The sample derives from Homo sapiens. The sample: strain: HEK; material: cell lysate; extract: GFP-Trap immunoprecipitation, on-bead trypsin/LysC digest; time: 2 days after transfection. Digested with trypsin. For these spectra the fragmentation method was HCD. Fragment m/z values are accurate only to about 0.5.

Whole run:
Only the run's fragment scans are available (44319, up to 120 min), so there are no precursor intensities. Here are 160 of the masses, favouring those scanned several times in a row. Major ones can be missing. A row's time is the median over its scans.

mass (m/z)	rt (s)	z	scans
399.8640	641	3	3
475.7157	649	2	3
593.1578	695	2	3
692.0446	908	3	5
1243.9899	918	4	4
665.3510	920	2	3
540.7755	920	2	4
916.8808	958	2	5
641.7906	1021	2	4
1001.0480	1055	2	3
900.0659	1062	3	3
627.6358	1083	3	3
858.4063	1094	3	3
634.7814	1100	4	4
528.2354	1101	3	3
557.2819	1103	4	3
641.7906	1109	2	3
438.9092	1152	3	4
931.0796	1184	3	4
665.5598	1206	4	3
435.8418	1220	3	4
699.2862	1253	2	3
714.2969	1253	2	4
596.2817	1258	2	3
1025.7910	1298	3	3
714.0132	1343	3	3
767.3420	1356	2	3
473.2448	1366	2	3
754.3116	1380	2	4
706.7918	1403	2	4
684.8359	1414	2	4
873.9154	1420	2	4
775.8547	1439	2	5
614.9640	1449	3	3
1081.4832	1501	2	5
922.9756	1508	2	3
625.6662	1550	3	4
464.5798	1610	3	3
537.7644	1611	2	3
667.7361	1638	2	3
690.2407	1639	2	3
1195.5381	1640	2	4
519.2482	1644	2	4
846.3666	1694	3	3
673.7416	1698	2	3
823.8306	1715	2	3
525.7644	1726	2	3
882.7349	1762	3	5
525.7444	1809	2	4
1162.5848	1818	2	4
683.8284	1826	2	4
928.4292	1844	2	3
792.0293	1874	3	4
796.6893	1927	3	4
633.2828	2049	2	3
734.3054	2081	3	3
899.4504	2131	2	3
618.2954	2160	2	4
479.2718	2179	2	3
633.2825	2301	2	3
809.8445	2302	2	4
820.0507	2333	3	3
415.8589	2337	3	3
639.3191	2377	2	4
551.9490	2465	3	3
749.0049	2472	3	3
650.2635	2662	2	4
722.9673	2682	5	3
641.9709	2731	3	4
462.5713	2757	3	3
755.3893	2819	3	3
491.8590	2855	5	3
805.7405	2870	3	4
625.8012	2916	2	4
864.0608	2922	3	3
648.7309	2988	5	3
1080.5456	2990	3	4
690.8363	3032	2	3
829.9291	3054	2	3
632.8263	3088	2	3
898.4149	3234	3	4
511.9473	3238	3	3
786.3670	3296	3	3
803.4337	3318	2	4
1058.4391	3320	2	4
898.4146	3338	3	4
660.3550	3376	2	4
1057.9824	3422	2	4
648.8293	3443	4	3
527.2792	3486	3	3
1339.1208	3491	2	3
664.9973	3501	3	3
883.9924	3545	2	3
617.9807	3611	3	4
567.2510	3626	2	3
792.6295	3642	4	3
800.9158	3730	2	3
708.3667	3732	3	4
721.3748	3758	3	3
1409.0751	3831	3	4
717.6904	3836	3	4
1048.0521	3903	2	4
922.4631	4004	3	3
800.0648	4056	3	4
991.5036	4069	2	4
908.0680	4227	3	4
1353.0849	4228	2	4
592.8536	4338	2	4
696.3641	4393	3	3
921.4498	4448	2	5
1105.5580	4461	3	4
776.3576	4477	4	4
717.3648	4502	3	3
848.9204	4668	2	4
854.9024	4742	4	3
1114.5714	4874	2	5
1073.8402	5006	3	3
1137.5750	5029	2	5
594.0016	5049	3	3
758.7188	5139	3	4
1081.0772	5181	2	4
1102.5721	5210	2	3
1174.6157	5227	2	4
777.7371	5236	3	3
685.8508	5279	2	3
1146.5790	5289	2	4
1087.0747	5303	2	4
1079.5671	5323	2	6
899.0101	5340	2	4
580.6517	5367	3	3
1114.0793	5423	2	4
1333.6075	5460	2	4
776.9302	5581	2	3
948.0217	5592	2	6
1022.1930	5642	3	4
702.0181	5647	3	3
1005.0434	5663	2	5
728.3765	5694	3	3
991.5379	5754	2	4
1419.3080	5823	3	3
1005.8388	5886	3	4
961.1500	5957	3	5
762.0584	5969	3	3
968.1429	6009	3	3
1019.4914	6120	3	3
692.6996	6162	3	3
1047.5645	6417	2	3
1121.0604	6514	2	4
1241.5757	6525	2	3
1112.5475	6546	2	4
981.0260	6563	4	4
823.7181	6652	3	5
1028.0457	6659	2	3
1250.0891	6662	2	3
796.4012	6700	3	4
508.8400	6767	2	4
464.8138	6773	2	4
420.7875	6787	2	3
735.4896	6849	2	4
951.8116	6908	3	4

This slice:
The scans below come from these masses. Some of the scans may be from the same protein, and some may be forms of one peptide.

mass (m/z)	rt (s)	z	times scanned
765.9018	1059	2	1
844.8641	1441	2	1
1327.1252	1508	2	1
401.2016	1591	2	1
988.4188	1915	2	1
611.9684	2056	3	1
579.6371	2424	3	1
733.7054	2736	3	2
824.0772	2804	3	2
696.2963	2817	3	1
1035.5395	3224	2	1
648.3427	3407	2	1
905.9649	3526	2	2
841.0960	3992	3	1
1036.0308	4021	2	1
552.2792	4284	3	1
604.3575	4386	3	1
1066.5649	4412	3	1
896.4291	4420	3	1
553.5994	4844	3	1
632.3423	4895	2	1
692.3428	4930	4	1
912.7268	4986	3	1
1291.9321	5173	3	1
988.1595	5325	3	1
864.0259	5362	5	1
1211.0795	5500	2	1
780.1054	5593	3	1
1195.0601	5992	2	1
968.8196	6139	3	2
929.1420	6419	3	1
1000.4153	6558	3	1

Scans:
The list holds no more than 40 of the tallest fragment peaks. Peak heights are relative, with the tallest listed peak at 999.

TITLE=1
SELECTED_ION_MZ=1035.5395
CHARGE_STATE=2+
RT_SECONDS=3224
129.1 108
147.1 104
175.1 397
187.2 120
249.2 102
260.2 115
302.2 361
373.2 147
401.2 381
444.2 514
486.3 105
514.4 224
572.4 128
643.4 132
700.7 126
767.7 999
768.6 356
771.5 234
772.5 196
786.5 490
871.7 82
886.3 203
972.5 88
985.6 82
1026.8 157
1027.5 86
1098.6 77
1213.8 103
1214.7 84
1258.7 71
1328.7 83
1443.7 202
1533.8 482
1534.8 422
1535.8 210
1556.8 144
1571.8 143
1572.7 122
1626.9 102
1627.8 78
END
Fragment matches: y1 at 175.1; b2 at 187.2; b3 at 302.2; a4 at 373.2; b4 at 401.2; y4 at 444.2; a5 at 486.3; b5 at 514.4; y5 at 572.4; y6 at 643.4; y7 at 771.5; y8 at 886.3; b9 at 972.5; y9 at 985.6; precursor-H2O++ at 1026.8; y10 at 1098.6; y11 at 1213.8; y11 13C at 1214.7; y12 at 1328.7; y13 at 1443.7; y14 at 1556.8; b15 at 1626.9; b15 13C at 1627.8
Best hit: SVDVILDDDLVDKAKPGDR [99%]
Protein: DNA replication licensing factor MCM3 (MCM3, P25205)

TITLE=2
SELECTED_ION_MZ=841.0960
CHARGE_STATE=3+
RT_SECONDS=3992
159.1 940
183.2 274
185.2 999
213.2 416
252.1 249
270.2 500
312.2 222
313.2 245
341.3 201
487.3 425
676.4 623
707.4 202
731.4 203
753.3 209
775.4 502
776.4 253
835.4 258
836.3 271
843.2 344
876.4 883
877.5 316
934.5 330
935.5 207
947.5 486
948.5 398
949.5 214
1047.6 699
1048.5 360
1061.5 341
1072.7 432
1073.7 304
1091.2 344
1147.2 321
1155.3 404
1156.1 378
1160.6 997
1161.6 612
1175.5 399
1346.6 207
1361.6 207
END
Fragment matches: immonium W at 159.1; a2 at 185.2; b2 at 213.2; b3-H2O at 252.1; b3 at 270.2; a4 at 313.2; b4 at 341.3; y6 at 676.4; y7 at 775.4; y7 13C at 776.4; precursor-H2O+++ at 835.4; y8 at 876.4; y8 13C at 877.5; b9 at 934.5; b9 13C at 935.5; y9 at 947.5; b10 at 1047.6; b10 13C at 1048.5; y10 at 1061.5; y19++ at 1091.2; y21++ at 1155.3; b11 at 1160.6; b11 13C at 1161.6; y11 at 1175.5; b12 at 1346.6; y12 at 1361.6
Best hit: IVGAPMHDLLLWNNATVTTCHSK [90%]
Protein: C-1-tetrahydrofolate synthase, cytoplasmic (MTHFD1, P11586)

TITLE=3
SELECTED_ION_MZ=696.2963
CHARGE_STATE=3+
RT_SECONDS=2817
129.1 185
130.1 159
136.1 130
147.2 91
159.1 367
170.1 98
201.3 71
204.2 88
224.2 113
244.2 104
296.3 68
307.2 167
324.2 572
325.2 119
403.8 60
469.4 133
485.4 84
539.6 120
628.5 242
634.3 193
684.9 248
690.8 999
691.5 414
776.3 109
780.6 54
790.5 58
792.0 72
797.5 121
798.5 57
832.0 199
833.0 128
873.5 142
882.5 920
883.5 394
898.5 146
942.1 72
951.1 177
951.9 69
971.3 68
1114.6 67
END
Fragment matches: y1-H2O at 129.1; immonium Y at 136.1; y1 at 147.2; immonium W at 159.1; y2 at 204.2; a2 at 296.3; y3 at 307.2; b2 at 324.2; y16+++ at 634.3; precursor-H2O+++ at 690.8; y14++ at 832.0; y15-H2O++ at 873.5; y15++ at 882.5; y16-H2O++ at 942.1; y16++ at 951.1; b16++ at 971.3
Best hit: WHTGERPFM[+15.9949]CTWS[-18.0106]YCGK [25%]; alternatively WHTGE[-18.0106]RPFM[+15.9949]CTWSYCGK [5%]; alternatively WHTGERPFM[+15.9949]CT[-18.0106]WSYCGK [5%]; alternatively something unlisted [65%]
Protein: Transcription factor Sp1 (SP1, P08047), if the peptide is right

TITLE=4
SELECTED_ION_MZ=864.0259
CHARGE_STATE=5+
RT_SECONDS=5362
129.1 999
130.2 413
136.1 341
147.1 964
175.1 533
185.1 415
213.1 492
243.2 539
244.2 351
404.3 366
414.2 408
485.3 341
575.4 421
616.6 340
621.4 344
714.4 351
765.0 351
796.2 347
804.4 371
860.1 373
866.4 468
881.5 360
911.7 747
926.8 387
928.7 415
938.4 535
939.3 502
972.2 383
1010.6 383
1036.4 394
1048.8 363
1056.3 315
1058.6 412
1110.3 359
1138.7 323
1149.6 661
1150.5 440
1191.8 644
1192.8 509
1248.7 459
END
Fragment matches: immonium Y at 136.1; y1 at 147.1; b2 at 175.1; b5-H2O at 414.2; y10++ at 575.4; y5 at 621.4; y22+++ at 866.4; y7 at 881.5; y8 at 938.4; b28+++ at 1056.3; y10 at 1149.6; y10 13C at 1150.5; y20++ at 1191.8
Best hit: SSSGLLEWESKSDALETLGFLNHYQMKNPNGPYPYTLK selected as M+1 [55%]; alternatively SSSGLLEWESKSDALETLGFLNHYQMKNPN(deam)GPYPYTLK [20%]; alternatively SSSGLLEWESKSDALETLGFLNHYQMKN(deam)PNGPYPYTLK [5%]; alternatively something unlisted [20%]
Protein: Heterogeneous nuclear ribonucleoprotein L (HNRNPL, P14866), if the peptide is right

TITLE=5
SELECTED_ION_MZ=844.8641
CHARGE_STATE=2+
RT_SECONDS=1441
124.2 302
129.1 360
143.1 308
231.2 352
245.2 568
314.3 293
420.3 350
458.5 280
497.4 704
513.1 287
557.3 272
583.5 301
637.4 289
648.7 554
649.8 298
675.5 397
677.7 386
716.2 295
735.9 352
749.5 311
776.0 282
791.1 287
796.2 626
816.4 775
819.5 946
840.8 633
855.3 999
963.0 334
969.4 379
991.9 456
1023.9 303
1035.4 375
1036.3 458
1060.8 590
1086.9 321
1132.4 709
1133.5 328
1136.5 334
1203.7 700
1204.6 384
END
Fragment matches: b2 at 129.1; y4 at 420.3; b6 at 557.3; b8-H2O at 816.4; y9 at 855.3; y10 at 969.4; y11 at 1132.4; y11 13C at 1133.5; y12 at 1203.7; y12 13C at 1204.6
Best hit: AGDELAYNSSSACASSR [90%]
Protein: CDK2-associated and cullin domain-containing protein 1 (CACUL1, Q86Y37)

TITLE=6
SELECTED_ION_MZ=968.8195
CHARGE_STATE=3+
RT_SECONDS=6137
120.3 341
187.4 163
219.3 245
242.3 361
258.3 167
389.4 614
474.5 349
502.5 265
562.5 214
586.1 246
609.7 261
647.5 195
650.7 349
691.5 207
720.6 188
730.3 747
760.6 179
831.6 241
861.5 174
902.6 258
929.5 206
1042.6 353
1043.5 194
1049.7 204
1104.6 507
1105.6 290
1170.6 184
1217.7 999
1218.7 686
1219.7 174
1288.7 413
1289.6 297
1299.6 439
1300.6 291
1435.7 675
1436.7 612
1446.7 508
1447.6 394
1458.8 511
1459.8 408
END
Fragment matches: immonium F at 120.3; y2-NH3 at 258.3; b10++ at 586.1; y6 at 647.5; b11++ at 650.7; y15++ at 730.3; y7 at 760.6; y8 at 831.6; y9 at 902.6; b8 at 929.5; b9 at 1042.6; b9 13C at 1043.5; y10 at 1049.7; b10 at 1170.6; y12 at 1217.7; y12 13C at 1218.7; b11 at 1299.6; b11 13C at 1300.6; b12 at 1446.7; b12 13C at 1447.6; y15 at 1458.8; y15 13C at 1459.8
Best hit: TLEEGHDFIQEFPGSPAFAALTSIAQK [90%]
Protein: Cytosolic Fe-S cluster assembly factor NUBP2 (NUBP2, Q9Y5Y2)

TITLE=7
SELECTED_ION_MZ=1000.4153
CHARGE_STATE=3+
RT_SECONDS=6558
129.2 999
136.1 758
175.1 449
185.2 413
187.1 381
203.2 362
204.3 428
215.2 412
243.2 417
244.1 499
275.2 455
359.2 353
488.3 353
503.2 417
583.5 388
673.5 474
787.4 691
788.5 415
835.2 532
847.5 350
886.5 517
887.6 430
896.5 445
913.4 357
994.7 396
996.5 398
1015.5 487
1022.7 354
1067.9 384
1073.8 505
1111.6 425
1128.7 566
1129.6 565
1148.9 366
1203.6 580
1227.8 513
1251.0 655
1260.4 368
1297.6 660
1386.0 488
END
Fragment matches: none
Best hit: not identified

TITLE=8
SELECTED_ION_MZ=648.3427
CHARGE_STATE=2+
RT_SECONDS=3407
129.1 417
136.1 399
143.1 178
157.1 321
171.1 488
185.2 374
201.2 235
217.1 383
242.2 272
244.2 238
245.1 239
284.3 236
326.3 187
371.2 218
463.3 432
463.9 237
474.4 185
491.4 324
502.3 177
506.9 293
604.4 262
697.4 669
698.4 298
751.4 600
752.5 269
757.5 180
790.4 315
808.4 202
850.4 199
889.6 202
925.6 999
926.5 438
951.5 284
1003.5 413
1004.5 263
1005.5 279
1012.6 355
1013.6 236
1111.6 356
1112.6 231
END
Fragment matches: a2 at 157.1; b2 at 185.2; b3 at 242.2; y2-H2O at 244.2; y2-NH3 at 245.1; y5 at 491.4; y6 at 604.4; y7 at 751.4; y7 13C at 752.5; y8 at 850.4; y9 at 951.5; y11 at 1111.6; y11 13C at 1112.6
Best hit: LAGCTVFITGASR [90%]
Protein: Hydroxysteroid dehydrogenase-like protein 2 (HSDL2, Q6YN16)

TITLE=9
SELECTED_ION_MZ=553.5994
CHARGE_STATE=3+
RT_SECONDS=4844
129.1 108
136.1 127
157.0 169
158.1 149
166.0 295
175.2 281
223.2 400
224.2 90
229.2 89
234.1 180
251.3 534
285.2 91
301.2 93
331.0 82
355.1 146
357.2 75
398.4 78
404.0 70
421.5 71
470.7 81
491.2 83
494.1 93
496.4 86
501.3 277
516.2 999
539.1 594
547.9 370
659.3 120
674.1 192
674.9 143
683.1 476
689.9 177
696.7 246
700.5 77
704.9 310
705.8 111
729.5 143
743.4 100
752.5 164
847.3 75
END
Fragment matches: none
Best hit: unidentified

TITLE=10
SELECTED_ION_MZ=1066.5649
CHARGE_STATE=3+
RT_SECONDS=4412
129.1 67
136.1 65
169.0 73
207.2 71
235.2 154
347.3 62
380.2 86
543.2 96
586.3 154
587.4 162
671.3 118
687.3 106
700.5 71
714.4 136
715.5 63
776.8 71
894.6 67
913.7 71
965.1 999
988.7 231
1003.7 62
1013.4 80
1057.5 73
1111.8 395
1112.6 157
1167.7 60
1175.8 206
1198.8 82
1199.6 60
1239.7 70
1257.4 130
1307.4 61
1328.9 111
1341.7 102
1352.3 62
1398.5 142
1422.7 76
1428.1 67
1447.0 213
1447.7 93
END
Fragment matches: y1-H2O at 129.1; immonium Y at 136.1; a2 at 207.2; b2 at 235.2; a7 at 586.3; y6 at 700.5; y24+++ at 894.6; y25+++ at 913.7; y27+++ at 965.1; y28+++ at 988.7; y18++ at 1013.4; y20++ at 1111.8; y21++ at 1175.8; y22++ at 1257.4; y24++ at 1341.7; y26++ at 1398.5; y27++ at 1447.0
Best hit: AYAPGGPAYQPVVEAFGTDILHKDGIINRK [90%]
Protein: Bifunctional coenzyme A synthase (COASY, Q13057)

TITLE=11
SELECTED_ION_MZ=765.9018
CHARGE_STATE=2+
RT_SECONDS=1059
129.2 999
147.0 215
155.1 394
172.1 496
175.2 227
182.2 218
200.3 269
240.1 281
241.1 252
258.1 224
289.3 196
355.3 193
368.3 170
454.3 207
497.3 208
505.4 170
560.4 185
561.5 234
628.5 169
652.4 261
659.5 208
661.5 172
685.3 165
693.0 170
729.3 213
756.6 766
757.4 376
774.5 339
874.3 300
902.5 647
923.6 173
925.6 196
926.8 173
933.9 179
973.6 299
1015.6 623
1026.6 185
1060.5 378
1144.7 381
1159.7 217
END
Fragment matches: y1 at 175.2; b2-H2O at 240.1; b2 at 258.1; b3-H2O at 368.3; b4-H2O at 497.3; y5 at 560.4; y6 at 659.5; precursor-H2O++ at 756.6; y7 at 774.5; y8 at 902.5; y9 at 1015.6; y10 at 1144.7
Best hit: EQKELQDVGQSLR selected as M+1 [99%]
Protein: Spindle assembly abnormal protein 6 homolog (SASS6, Q6UVJ0)

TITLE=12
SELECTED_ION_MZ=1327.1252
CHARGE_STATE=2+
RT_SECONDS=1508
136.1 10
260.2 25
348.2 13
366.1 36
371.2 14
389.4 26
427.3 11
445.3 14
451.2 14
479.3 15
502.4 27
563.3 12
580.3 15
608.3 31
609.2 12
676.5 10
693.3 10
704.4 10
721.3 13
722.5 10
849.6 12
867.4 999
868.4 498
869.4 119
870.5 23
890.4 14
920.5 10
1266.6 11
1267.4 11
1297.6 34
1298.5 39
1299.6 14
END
Fragment matches: none
Best hit: unassigned

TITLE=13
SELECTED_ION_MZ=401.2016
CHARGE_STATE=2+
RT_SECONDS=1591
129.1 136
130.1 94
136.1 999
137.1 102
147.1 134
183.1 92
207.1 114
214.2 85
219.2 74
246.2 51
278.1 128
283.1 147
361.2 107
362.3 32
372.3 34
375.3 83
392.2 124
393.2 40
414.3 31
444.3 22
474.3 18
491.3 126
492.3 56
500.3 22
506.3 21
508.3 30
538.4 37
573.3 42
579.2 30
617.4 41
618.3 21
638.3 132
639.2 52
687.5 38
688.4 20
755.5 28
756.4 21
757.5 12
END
Fragment matches: none
Best hit: none found

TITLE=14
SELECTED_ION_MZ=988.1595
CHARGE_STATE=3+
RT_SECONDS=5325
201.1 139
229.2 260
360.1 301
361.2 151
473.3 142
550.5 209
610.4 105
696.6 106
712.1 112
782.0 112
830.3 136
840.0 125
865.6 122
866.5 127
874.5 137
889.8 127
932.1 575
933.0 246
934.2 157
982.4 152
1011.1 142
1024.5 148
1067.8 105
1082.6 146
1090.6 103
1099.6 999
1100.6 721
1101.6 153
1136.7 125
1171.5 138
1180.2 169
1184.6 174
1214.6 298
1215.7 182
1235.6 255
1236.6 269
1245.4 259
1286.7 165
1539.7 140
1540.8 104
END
Fragment matches: a2 at 201.1; b2 at 229.2; b3 at 360.1; b4 at 473.3; b15-H2O++ at 865.6; b15++ at 874.5; y15++ at 889.8; b16++ at 932.1; precursor-H2O+++ at 982.4; y9-H2O at 1082.6; y9 at 1100.6; y9 13C at 1101.6; y19++ at 1136.7; y20++ at 1180.2; b10 at 1184.6; y10 at 1215.7; y21-H2O++ at 1236.6; y11 at 1286.7; b13 at 1539.7; b13 13C at 1540.8
Best hit: DLMLMSHLQDNIQHADPPVQILYN(deam)R [45%]; alternatively DLMLMSHLQDNIQHADPPVQ(deam)ILYNR [35%]; alternatively something unlisted [20%]
Protein: Eukaryotic translation initiation factor 3 subunit C-like protein (EIF3CL, B5ME19) (or a close relative)

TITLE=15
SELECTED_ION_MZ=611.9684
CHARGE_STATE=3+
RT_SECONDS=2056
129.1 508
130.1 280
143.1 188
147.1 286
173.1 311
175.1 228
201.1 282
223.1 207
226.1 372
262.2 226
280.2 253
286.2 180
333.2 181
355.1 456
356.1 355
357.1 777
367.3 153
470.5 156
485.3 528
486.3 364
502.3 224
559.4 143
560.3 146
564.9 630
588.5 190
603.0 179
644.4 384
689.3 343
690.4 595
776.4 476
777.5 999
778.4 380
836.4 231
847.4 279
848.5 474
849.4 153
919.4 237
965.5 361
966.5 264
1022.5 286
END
Fragment matches: y1-H2O at 129.1; b2 at 143.1; y1 at 147.1; b3-H2O at 262.2; b3 at 280.2; b4 at 367.3; a5 at 502.3; y4 at 560.3; y14+++ at 588.5; y5 at 689.3; y6 at 836.4; y7 at 965.5; y7 13C at 966.5
Best hit: AAHSYNPKEFEWNLK [99%]
Protein: YTH domain-containing family protein 1 (YTHDF1, Q9BYJ9)

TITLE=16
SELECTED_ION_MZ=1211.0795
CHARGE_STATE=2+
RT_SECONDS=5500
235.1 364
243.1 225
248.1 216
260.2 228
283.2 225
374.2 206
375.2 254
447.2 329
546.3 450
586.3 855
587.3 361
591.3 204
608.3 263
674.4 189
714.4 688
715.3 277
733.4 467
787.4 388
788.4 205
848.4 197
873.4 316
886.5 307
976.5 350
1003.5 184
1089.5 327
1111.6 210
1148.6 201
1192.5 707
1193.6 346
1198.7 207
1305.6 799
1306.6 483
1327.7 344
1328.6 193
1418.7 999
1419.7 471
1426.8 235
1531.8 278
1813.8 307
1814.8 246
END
Fragment matches: b2 at 235.1; y3 at 375.2; b5-NH3 at 591.3; b5 at 608.3; y7 at 733.4; y8 at 848.4; b8-NH3 at 873.4; y9 at 976.5; b9 at 1003.5; y10 at 1089.5; y11 at 1192.5; y11 13C at 1193.6; y12 at 1305.6; y12 13C at 1306.6; y13 at 1418.7; y13 13C at 1419.7; y14 at 1531.8; y17 at 1813.8; y17 13C at 1814.8
Best hit: AYMQNPNAIILCIQDGSVDAER [90%]
Protein: Dynamin-like GTPase OPA1, mitochondrial (OPA1, O60313)

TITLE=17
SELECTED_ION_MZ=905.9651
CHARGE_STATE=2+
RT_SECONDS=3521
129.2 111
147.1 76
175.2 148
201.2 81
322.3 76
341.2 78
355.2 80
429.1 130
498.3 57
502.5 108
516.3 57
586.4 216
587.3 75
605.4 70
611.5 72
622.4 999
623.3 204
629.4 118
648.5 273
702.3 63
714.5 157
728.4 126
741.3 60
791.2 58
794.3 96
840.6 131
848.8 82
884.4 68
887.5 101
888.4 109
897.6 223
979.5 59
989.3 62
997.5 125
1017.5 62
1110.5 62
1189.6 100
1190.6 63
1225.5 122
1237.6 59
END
Fragment matches: y1 at 175.2; b2 at 201.2; b5-H2O at 498.3; b5 at 516.3; y5-NH3 at 605.4; b6-H2O at 611.5; y5 at 622.4; y5 13C at 623.3; b6 at 629.4; y11++ at 648.5; b7 at 728.4; y8-NH3 at 979.5; b11 at 1189.6; b11 13C at 1190.6
Best hit: SIVTDLVSQMDPHGRR [99%]
Protein: Dynamin-like GTPase OPA1, mitochondrial (OPA1, O60313)

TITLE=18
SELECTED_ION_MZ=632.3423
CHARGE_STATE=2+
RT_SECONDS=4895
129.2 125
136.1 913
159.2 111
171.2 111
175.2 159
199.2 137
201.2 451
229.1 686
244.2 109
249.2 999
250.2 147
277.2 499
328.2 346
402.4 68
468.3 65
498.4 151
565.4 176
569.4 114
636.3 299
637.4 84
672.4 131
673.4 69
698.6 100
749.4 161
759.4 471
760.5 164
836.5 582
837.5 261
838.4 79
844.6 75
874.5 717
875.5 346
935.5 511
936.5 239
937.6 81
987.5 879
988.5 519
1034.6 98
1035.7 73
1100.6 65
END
Fragment matches: y1 at 175.2; a2 at 249.2; b2 at 277.2; y4 at 498.4; y5 at 569.4; y6 at 672.4; y6 13C at 673.4; y7 at 759.4; y7 13C at 760.5; y8 at 874.5; y8 13C at 875.5; y9 at 987.5; y9 13C at 988.5; y10 at 1100.6
Best hit: YLLDSCAPLLR [90%]
Protein: Stalled ribosome sensor GCN1 (GCN1, Q92616)

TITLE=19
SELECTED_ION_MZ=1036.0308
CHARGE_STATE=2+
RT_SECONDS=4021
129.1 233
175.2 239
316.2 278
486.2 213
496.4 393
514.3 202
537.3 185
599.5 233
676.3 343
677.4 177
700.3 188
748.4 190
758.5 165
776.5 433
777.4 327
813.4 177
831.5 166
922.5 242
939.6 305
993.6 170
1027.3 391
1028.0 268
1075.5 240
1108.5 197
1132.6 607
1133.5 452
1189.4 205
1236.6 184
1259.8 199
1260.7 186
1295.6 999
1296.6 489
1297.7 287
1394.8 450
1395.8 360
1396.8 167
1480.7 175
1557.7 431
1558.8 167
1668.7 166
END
Fragment matches: y1 at 175.2; a5 at 486.2; b5-H2O at 496.4; b5 at 514.3; y5 at 599.5; b6 at 677.4; y6 at 700.3; a7 at 748.4; b7-H2O at 758.5; b7 at 776.5; y7-H2O at 813.4; y7 at 831.5; b8-NH3 at 922.5; b8 at 939.6; precursor-H2O++ at 1027.3; y9 at 1075.5; b10-NH3 at 1108.5; y10 at 1132.6; y10 13C at 1133.5; y11 at 1295.6; y11 13C at 1296.6; y12 at 1394.8; y12 13C at 1395.8; y13 at 1557.7; y13 13C at 1558.8
Best hit: KGNTLYVYGEDMTPTLLR [99%]
Protein: Negative elongation factor E (NELFE, P18615)

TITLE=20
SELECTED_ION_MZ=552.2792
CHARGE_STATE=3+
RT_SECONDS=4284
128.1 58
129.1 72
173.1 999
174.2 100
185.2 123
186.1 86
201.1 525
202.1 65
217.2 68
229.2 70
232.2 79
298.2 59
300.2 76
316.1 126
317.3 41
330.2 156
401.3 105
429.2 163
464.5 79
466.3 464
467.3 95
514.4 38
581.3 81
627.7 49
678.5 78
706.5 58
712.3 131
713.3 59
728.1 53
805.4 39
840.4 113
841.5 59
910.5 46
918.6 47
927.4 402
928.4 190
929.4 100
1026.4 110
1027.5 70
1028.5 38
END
Fragment matches: a2 at 173.1; y3++ at 185.2; b2 at 201.1; y2 at 232.2; b3 at 300.2; b4 at 401.3; y8++ at 464.5; y4 at 466.3; y4 13C at 467.3; y5 at 581.3; y11++ at 627.7; y12++ at 678.5; y6 at 712.3; y6 13C at 713.3; y13++ at 728.1; y7 at 840.4; y7 13C at 841.5; y8-NH3 at 910.5; y8 at 927.4; y8 13C at 928.4; y9 at 1026.4; y9 13C at 1027.5
Best hit: SIVTDLVSQMDPHGR [99%]
Protein: Dynamin-like GTPase OPA1, mitochondrial (OPA1, O60313)

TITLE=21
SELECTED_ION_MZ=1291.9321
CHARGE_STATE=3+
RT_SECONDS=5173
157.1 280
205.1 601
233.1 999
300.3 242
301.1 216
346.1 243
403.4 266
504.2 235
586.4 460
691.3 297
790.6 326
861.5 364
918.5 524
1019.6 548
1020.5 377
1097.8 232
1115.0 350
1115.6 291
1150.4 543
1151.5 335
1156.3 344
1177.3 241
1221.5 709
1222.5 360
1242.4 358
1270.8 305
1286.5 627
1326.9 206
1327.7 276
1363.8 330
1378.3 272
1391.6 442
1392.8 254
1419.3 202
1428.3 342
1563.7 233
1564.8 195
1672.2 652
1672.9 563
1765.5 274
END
Fragment matches: y1-H2O at 157.1; a2 at 205.1; b2 at 233.1; b3 at 346.1; b4 at 403.4; a5 at 504.2; y5 at 691.3; y6 at 790.6; y7 at 861.5; y8 at 918.5; y9 at 1019.6; y9 13C at 1020.5; y32+++ at 1115.0; y10 at 1150.4; y10 13C at 1151.5; b22++ at 1156.3; y34+++ at 1177.3; y11 at 1221.5; y11 13C at 1222.5; b24++ at 1242.4; b25++ at 1270.8; b26++ at 1326.9; y13 at 1391.6; y13 13C at 1392.8; b28-H2O++ at 1419.3; b28++ at 1428.3; y15 at 1563.7; y15 13C at 1564.8; y32++ at 1672.2
Best hit: TMIGEPMNFVHLTHIGSGEMGAGDGLAMTGAVQEQMR [90%]
Protein: CDC42 small effector protein 1 (CDC42SE1, Q9NRR8)

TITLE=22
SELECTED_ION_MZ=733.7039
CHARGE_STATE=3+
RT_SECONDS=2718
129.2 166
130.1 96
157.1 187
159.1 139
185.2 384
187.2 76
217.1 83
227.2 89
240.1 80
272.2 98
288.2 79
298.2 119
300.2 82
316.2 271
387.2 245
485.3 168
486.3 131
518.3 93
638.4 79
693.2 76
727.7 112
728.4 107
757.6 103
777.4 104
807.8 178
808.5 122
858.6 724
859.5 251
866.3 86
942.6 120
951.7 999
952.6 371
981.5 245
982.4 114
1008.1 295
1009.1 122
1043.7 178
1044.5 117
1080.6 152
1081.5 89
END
Fragment matches: a2 or y1-H2O at 157.1; immonium W at 159.1; b2 at 185.2; b3 at 298.2; y12++ at 693.2; precursor-H2O+++ at 727.7; y13++ at 757.6; y14++ at 807.8; y15++ at 858.6; y16-H2O++ at 942.6; y16++ at 951.7; y17++ at 1008.1; y18++ at 1043.7
Best hit: IAIWTTECENREAVTHIGR [90%]
Protein: Eukaryotic translation initiation factor 4E (EIF4E, P06730)

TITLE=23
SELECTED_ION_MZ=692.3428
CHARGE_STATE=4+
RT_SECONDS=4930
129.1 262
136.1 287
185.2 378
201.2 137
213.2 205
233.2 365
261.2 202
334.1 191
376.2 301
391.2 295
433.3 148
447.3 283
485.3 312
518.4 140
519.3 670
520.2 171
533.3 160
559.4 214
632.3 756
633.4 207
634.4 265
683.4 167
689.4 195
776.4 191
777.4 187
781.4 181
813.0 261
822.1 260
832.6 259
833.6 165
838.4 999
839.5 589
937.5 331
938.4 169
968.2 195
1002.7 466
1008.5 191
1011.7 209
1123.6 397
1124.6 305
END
Fragment matches: immonium Y at 136.1; a2 at 185.2; b2 at 213.2; y3 at 391.2; b4 at 447.3; y4 at 519.3; y4 13C at 520.2; b10++ at 559.4; y5 at 632.3; y5 13C at 633.4; b15-H2O++ at 813.0; b15++ at 822.1; y7 at 832.6; y7 13C at 833.6; b17++ at 968.2; b18-H2O++ at 1002.7; b18++ at 1011.7
Best hit: VLSFTHPTSFHSAETYESLLQCLR [90%]
Protein: Sister chromatid cohesion protein PDS5 homolog A (PDS5A, Q29RF7)

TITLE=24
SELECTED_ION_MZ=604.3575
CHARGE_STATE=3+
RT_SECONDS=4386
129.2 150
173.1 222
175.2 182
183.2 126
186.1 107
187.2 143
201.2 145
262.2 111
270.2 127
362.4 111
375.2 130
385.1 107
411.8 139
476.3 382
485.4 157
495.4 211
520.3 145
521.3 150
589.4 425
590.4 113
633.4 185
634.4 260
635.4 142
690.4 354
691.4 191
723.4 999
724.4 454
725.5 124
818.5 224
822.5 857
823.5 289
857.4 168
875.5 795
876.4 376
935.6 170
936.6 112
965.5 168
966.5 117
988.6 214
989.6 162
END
Fragment matches: a1 at 129.2; y1 at 175.2; y2 at 262.2; b2 at 270.2; b7++ at 362.4; y3 at 375.2; b8++ at 411.8; y4 at 476.3; b5 at 495.4; y5 at 589.4; y6 at 690.4; y6 13C at 691.4; b7 at 723.4; b7 13C at 724.4; y7 at 818.5; b8 at 822.5; b8 13C at 823.5; y8 at 875.5; y8 13C at 876.4; b9 at 935.6; b9 13C at 936.6; y9 at 988.6; y9 13C at 989.6
Best hit: RLPGAIDVIGQTITISR selected as M+1 [90%]

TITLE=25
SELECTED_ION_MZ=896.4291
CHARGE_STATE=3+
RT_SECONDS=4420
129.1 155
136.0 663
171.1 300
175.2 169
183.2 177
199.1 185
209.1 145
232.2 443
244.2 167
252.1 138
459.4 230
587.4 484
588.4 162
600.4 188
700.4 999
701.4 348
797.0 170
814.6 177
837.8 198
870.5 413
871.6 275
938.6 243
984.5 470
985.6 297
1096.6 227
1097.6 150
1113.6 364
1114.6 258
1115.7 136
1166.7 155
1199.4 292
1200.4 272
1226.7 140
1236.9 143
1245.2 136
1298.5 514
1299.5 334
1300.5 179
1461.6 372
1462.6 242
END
Fragment matches: immonium Y at 136.0; a2 at 171.1; y1 at 175.2; b2 at 199.1; y2 at 232.2; y4 at 459.4; y5 at 587.4; y5 13C at 588.4; b11++ at 600.4; y6 at 700.4; y6 13C at 701.4; y15++ at 837.8; y8 at 870.5; y8 13C at 871.6; y9 at 984.5; y9 13C at 985.6; y10-NH3 at 1096.6; y10-NH3 13C at 1097.6; y10 at 1113.6; y10 13C at 1114.6; b11 at 1199.4; b11 13C at 1200.4; y11 at 1226.7; y22++ at 1245.2; b12 at 1298.5; b12 13C at 1299.5; b13 at 1461.6; b13 13C at 1462.6
Best hit: VVNDDCTHEADVYIENGIIQQVGR [90%]
Protein: Dihydropyrimidinase-related protein 5 (DPYSL5, Q9BPU6)

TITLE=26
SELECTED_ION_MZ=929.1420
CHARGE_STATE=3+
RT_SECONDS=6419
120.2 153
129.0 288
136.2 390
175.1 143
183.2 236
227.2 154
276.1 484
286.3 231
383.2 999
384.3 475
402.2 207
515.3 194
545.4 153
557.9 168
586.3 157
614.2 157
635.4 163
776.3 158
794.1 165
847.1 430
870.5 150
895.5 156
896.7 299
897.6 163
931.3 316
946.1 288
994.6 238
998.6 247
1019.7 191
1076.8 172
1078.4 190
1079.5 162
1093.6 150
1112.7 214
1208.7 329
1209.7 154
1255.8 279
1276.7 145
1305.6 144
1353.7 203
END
Fragment matches: immonium F at 120.2; a1 at 129.0; y1 at 175.1; y2 at 276.1; y5 at 635.4; b14++ at 847.1; b7 at 870.5; y7 at 895.5; b15++ at 896.7; b16++ at 946.1; y8 at 994.6; b8 at 998.6; b17++ at 1019.7; y9 at 1093.6; y10 at 1208.7; y10 13C at 1209.7; b21++ at 1255.8; b11 at 1353.7
Best hit: RDVEQLEQLIESHDVVFLLMDTR [99%]
Protein: Ubiquitin-like modifier-activating enzyme ATG7 (ATG7, O95352)

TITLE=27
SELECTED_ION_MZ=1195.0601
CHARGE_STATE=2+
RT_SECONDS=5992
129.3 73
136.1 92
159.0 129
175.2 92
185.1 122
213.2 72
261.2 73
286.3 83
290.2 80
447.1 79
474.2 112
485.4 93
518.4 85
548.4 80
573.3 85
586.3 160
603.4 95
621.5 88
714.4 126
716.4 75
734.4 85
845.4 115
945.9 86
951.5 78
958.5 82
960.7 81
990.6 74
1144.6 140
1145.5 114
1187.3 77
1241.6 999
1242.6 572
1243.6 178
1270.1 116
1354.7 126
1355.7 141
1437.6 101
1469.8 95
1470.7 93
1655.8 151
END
Fragment matches: y1 at 175.2; a2 at 290.2; b3 at 447.1; y4 at 474.2; b4 at 518.4; y10++ at 573.3; y5-NH3 at 586.3; y5 at 603.4; y11++ or b5 at 621.5; b6 at 734.4; y7 at 845.4; y10 at 1144.6; y10 13C at 1145.5; y11 at 1241.6; y11 13C at 1242.6; y12 at 1354.7; y13 at 1469.8; y13 13C at 1470.7; y15 at 1655.8
Best hit: WMEACLGEDLPPTTELEEGLR [90%]
Protein: Ras GTPase-activating-like protein IQGAP1 (IQGAP1, P46940)

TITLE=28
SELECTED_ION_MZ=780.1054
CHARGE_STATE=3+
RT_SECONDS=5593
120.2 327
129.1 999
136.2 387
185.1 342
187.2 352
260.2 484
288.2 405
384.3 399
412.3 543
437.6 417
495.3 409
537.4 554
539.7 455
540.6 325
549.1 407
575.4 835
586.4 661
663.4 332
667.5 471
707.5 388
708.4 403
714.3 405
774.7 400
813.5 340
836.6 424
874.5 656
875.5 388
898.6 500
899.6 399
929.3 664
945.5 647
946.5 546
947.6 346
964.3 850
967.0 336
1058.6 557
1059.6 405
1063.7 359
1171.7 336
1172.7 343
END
Fragment matches: immonium F at 120.2; y1-H2O at 129.1; b4 at 412.3; y5 at 495.3; b12++ at 549.1; y11++ at 586.4; b7 at 667.5; y17++ at 836.6; y8 at 874.5; y8 13C at 875.5; b10 at 898.6; y9 at 945.5; y20++ at 964.3; y10 at 1058.6; y10 13C at 1059.6; y11 at 1171.7
Best hit: KGLIAAICAGPTALLAHEIGFGSK [90%]
Protein: Parkinson disease protein 7 (PARK7, Q99497)

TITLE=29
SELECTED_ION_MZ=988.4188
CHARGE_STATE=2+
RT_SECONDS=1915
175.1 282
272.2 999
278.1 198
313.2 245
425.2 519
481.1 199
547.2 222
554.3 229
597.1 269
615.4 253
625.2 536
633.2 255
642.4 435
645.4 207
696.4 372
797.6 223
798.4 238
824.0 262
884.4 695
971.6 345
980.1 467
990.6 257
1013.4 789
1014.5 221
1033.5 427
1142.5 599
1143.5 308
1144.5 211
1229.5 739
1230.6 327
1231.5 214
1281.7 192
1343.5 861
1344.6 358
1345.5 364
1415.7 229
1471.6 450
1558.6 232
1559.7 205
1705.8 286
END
Fragment matches: y1 at 175.1; y2 at 278.1; b4-H2O at 313.2; y3 at 425.2; y4 at 554.3; y11++ at 615.4; y5 at 625.2; b8 at 633.2; y6 at 696.4; y8 at 884.4; y9 at 1013.4; y9 13C at 1014.5; y10 at 1142.5; y10 13C at 1143.5; y11 at 1229.5; y11 13C at 1230.6; y12 at 1343.5; y12 13C at 1344.6; y14 at 1471.6; y15 at 1558.6; y15 13C at 1559.7
Best hit: ATGTSSGANSEESTAAEFCR [90%]
Protein: Stromal interaction molecule 1 (STIM1, Q13586)

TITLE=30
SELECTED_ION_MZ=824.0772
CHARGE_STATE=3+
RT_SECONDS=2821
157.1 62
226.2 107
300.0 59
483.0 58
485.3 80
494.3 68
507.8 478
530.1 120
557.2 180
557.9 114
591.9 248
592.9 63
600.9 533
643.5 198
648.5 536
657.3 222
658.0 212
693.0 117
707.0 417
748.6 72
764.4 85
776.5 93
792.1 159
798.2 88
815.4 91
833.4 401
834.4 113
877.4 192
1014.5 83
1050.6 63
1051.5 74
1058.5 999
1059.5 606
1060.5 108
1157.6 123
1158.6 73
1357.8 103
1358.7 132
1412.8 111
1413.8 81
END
Fragment matches: b8++ at 507.8; y10++ at 530.1; b9++ at 557.2; b10-H2O++ at 591.9; b10++ at 600.9; b11-H2O++ at 648.5; b11++ at 657.3; b12++ at 707.0; b6 at 764.4; y8-H2O at 815.4; y8 at 833.4; y8 13C at 834.4; b7 at 877.4; b8 at 1014.5; y10 at 1058.5; y10 13C at 1059.5; y11 or y21++ at 1157.6; y13 at 1357.8; b12 at 1412.8; b12 13C at 1413.8
Best hit: RENFCNIHVSLVPQPSSTGEQK [90%]
Protein: CTP synthase 1 (CTPS1, P17812)

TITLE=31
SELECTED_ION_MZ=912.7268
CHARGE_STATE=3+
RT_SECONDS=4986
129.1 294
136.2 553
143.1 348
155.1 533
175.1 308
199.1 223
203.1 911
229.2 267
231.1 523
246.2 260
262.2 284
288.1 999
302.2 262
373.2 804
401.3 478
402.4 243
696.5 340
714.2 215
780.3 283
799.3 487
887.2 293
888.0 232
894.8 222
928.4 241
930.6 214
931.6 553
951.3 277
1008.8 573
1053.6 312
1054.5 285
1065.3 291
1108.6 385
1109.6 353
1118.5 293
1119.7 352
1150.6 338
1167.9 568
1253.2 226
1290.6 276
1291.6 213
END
Fragment matches: y1 at 175.1; a2 at 203.1; b2 at 231.1; y2 at 262.2; b3 at 288.1; b4 at 401.3; y6 at 696.5; y7 at 799.3; y8 at 928.4; y17++ at 931.6; y20++ at 1118.5; y21++ at 1167.9; y23++ at 1253.2
Best hit: VMGIVENMSGFTCPHCTECTSVFSR selected as M+1 [50%]; alternatively VMGIVEN[+0.9840]MSGFTCPHCTECTSVFSR [35%]; alternatively something unlisted [15%]
Protein: Cytosolic Fe-S cluster assembly factor NUBP2 (NUBP2, Q9Y5Y2)

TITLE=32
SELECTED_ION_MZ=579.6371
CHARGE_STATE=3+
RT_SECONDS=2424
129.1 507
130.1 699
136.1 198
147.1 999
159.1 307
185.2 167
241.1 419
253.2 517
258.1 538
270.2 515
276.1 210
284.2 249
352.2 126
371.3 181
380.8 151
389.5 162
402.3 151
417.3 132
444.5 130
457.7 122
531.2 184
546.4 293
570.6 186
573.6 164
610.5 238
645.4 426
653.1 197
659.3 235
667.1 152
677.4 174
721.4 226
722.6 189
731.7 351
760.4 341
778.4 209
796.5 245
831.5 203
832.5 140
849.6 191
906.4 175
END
Fragment matches: y1-H2O at 129.1; y1-NH3 at 130.1; immonium Y at 136.1; y1 at 147.1; y2 at 284.2; y6++ or b6-H2O++ at 380.8; y4 at 546.4; precursor-H2O+++ at 573.6; y5 or b5-H2O at 659.3; y6 at 760.4; b6 at 778.4; y7 at 831.5; y7 13C at 832.5; b7 at 906.4
Best hit: DLREYTQATIYVHK [99%]
Protein: Ubiquitin carboxyl-terminal hydrolase 48 (USP48, Q86UV5)

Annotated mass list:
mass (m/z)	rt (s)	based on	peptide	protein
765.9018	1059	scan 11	EQKELQDVGQSLR selected as M+1	SASS6
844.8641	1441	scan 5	AGDELAYNSSSACASSR	CACUL1
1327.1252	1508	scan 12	not assigned	-
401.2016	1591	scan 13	not assigned	-
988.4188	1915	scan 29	ATGTSSGANSEESTAAEFCR	STIM1
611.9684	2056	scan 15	AAHSYNPKEFEWNLK	YTHDF1
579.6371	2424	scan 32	DLREYTQATIYVHK	USP48
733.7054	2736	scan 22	IAIWTTECENREAVTHIGR	EIF4E
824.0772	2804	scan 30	RENFCNIHVSLVPQPSSTGEQK	CTPS1
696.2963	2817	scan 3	WHTGERPFM[+15.9949]CTWS[-18.0106]YCGK (only a guess)	SP1, if the peptide is right
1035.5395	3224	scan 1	SVDVILDDDLVDKAKPGDR	MCM3
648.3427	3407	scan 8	LAGCTVFITGASR	HSDL2
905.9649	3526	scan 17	SIVTDLVSQMDPHGRR	OPA1
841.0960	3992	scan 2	IVGAPMHDLLLWNNATVTTCHSK	MTHFD1
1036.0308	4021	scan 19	KGNTLYVYGEDMTPTLLR	NELFE
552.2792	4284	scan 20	SIVTDLVSQMDPHGR	OPA1
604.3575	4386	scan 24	RLPGAIDVIGQTITISR selected as M+1	-
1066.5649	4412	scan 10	AYAPGGPAYQPVVEAFGTDILHKDGIINRK	COASY
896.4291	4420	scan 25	VVNDDCTHEADVYIENGIIQQVGR	DPYSL5
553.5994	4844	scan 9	not assigned	-
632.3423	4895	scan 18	YLLDSCAPLLR	GCN1
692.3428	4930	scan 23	VLSFTHPTSFHSAETYESLLQCLR	PDS5A
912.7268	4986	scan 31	VMGIVENMSGFTCPHCTECTSVFSR selected as M+1 (uncertain)	NUBP2
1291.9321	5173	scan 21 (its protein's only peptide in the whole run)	TMIGEPMNFVHLTHIGSGEMGAGDGLAMTGAVQEQMR	CDC42SE1 (rests on one peptide)
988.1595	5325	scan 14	DLMLMSHLQDNIQHADPPVQILYN(deam)R (site uncertain)	EIF3CL (or a close relative)
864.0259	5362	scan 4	SSSGLLEWESKSDALETLGFLNHYQMKNPNGPYPYTLK selected as M+1 (uncertain)	HNRNPL, if the peptide is right
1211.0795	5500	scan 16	AYMQNPNAIILCIQDGSVDAER	OPA1
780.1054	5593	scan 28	KGLIAAICAGPTALLAHEIGFGSK	PARK7
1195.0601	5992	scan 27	WMEACLGEDLPPTTELEEGLR	IQGAP1
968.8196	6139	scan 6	TLEEGHDFIQEFPGSPAFAALTSIAQK	NUBP2
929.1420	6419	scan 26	RDVEQLEQLIESHDVVFLLMDTR	ATG7
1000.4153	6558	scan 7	not assigned	-

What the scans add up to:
- Scans 6 and 31: 2 peptides of Cytosolic Fe-S cluster assembly factor NUBP2 (NUBP2, Q9Y5Y2). These scans cover residues 184-208 and 235-261 of its 271 residues.
- Scans 16, 17 and 20: 3 peptides of Dynamin-like GTPase OPA1, mitochondrial (OPA1, O60313). These scans cover residues 424-461 of its 960 residues.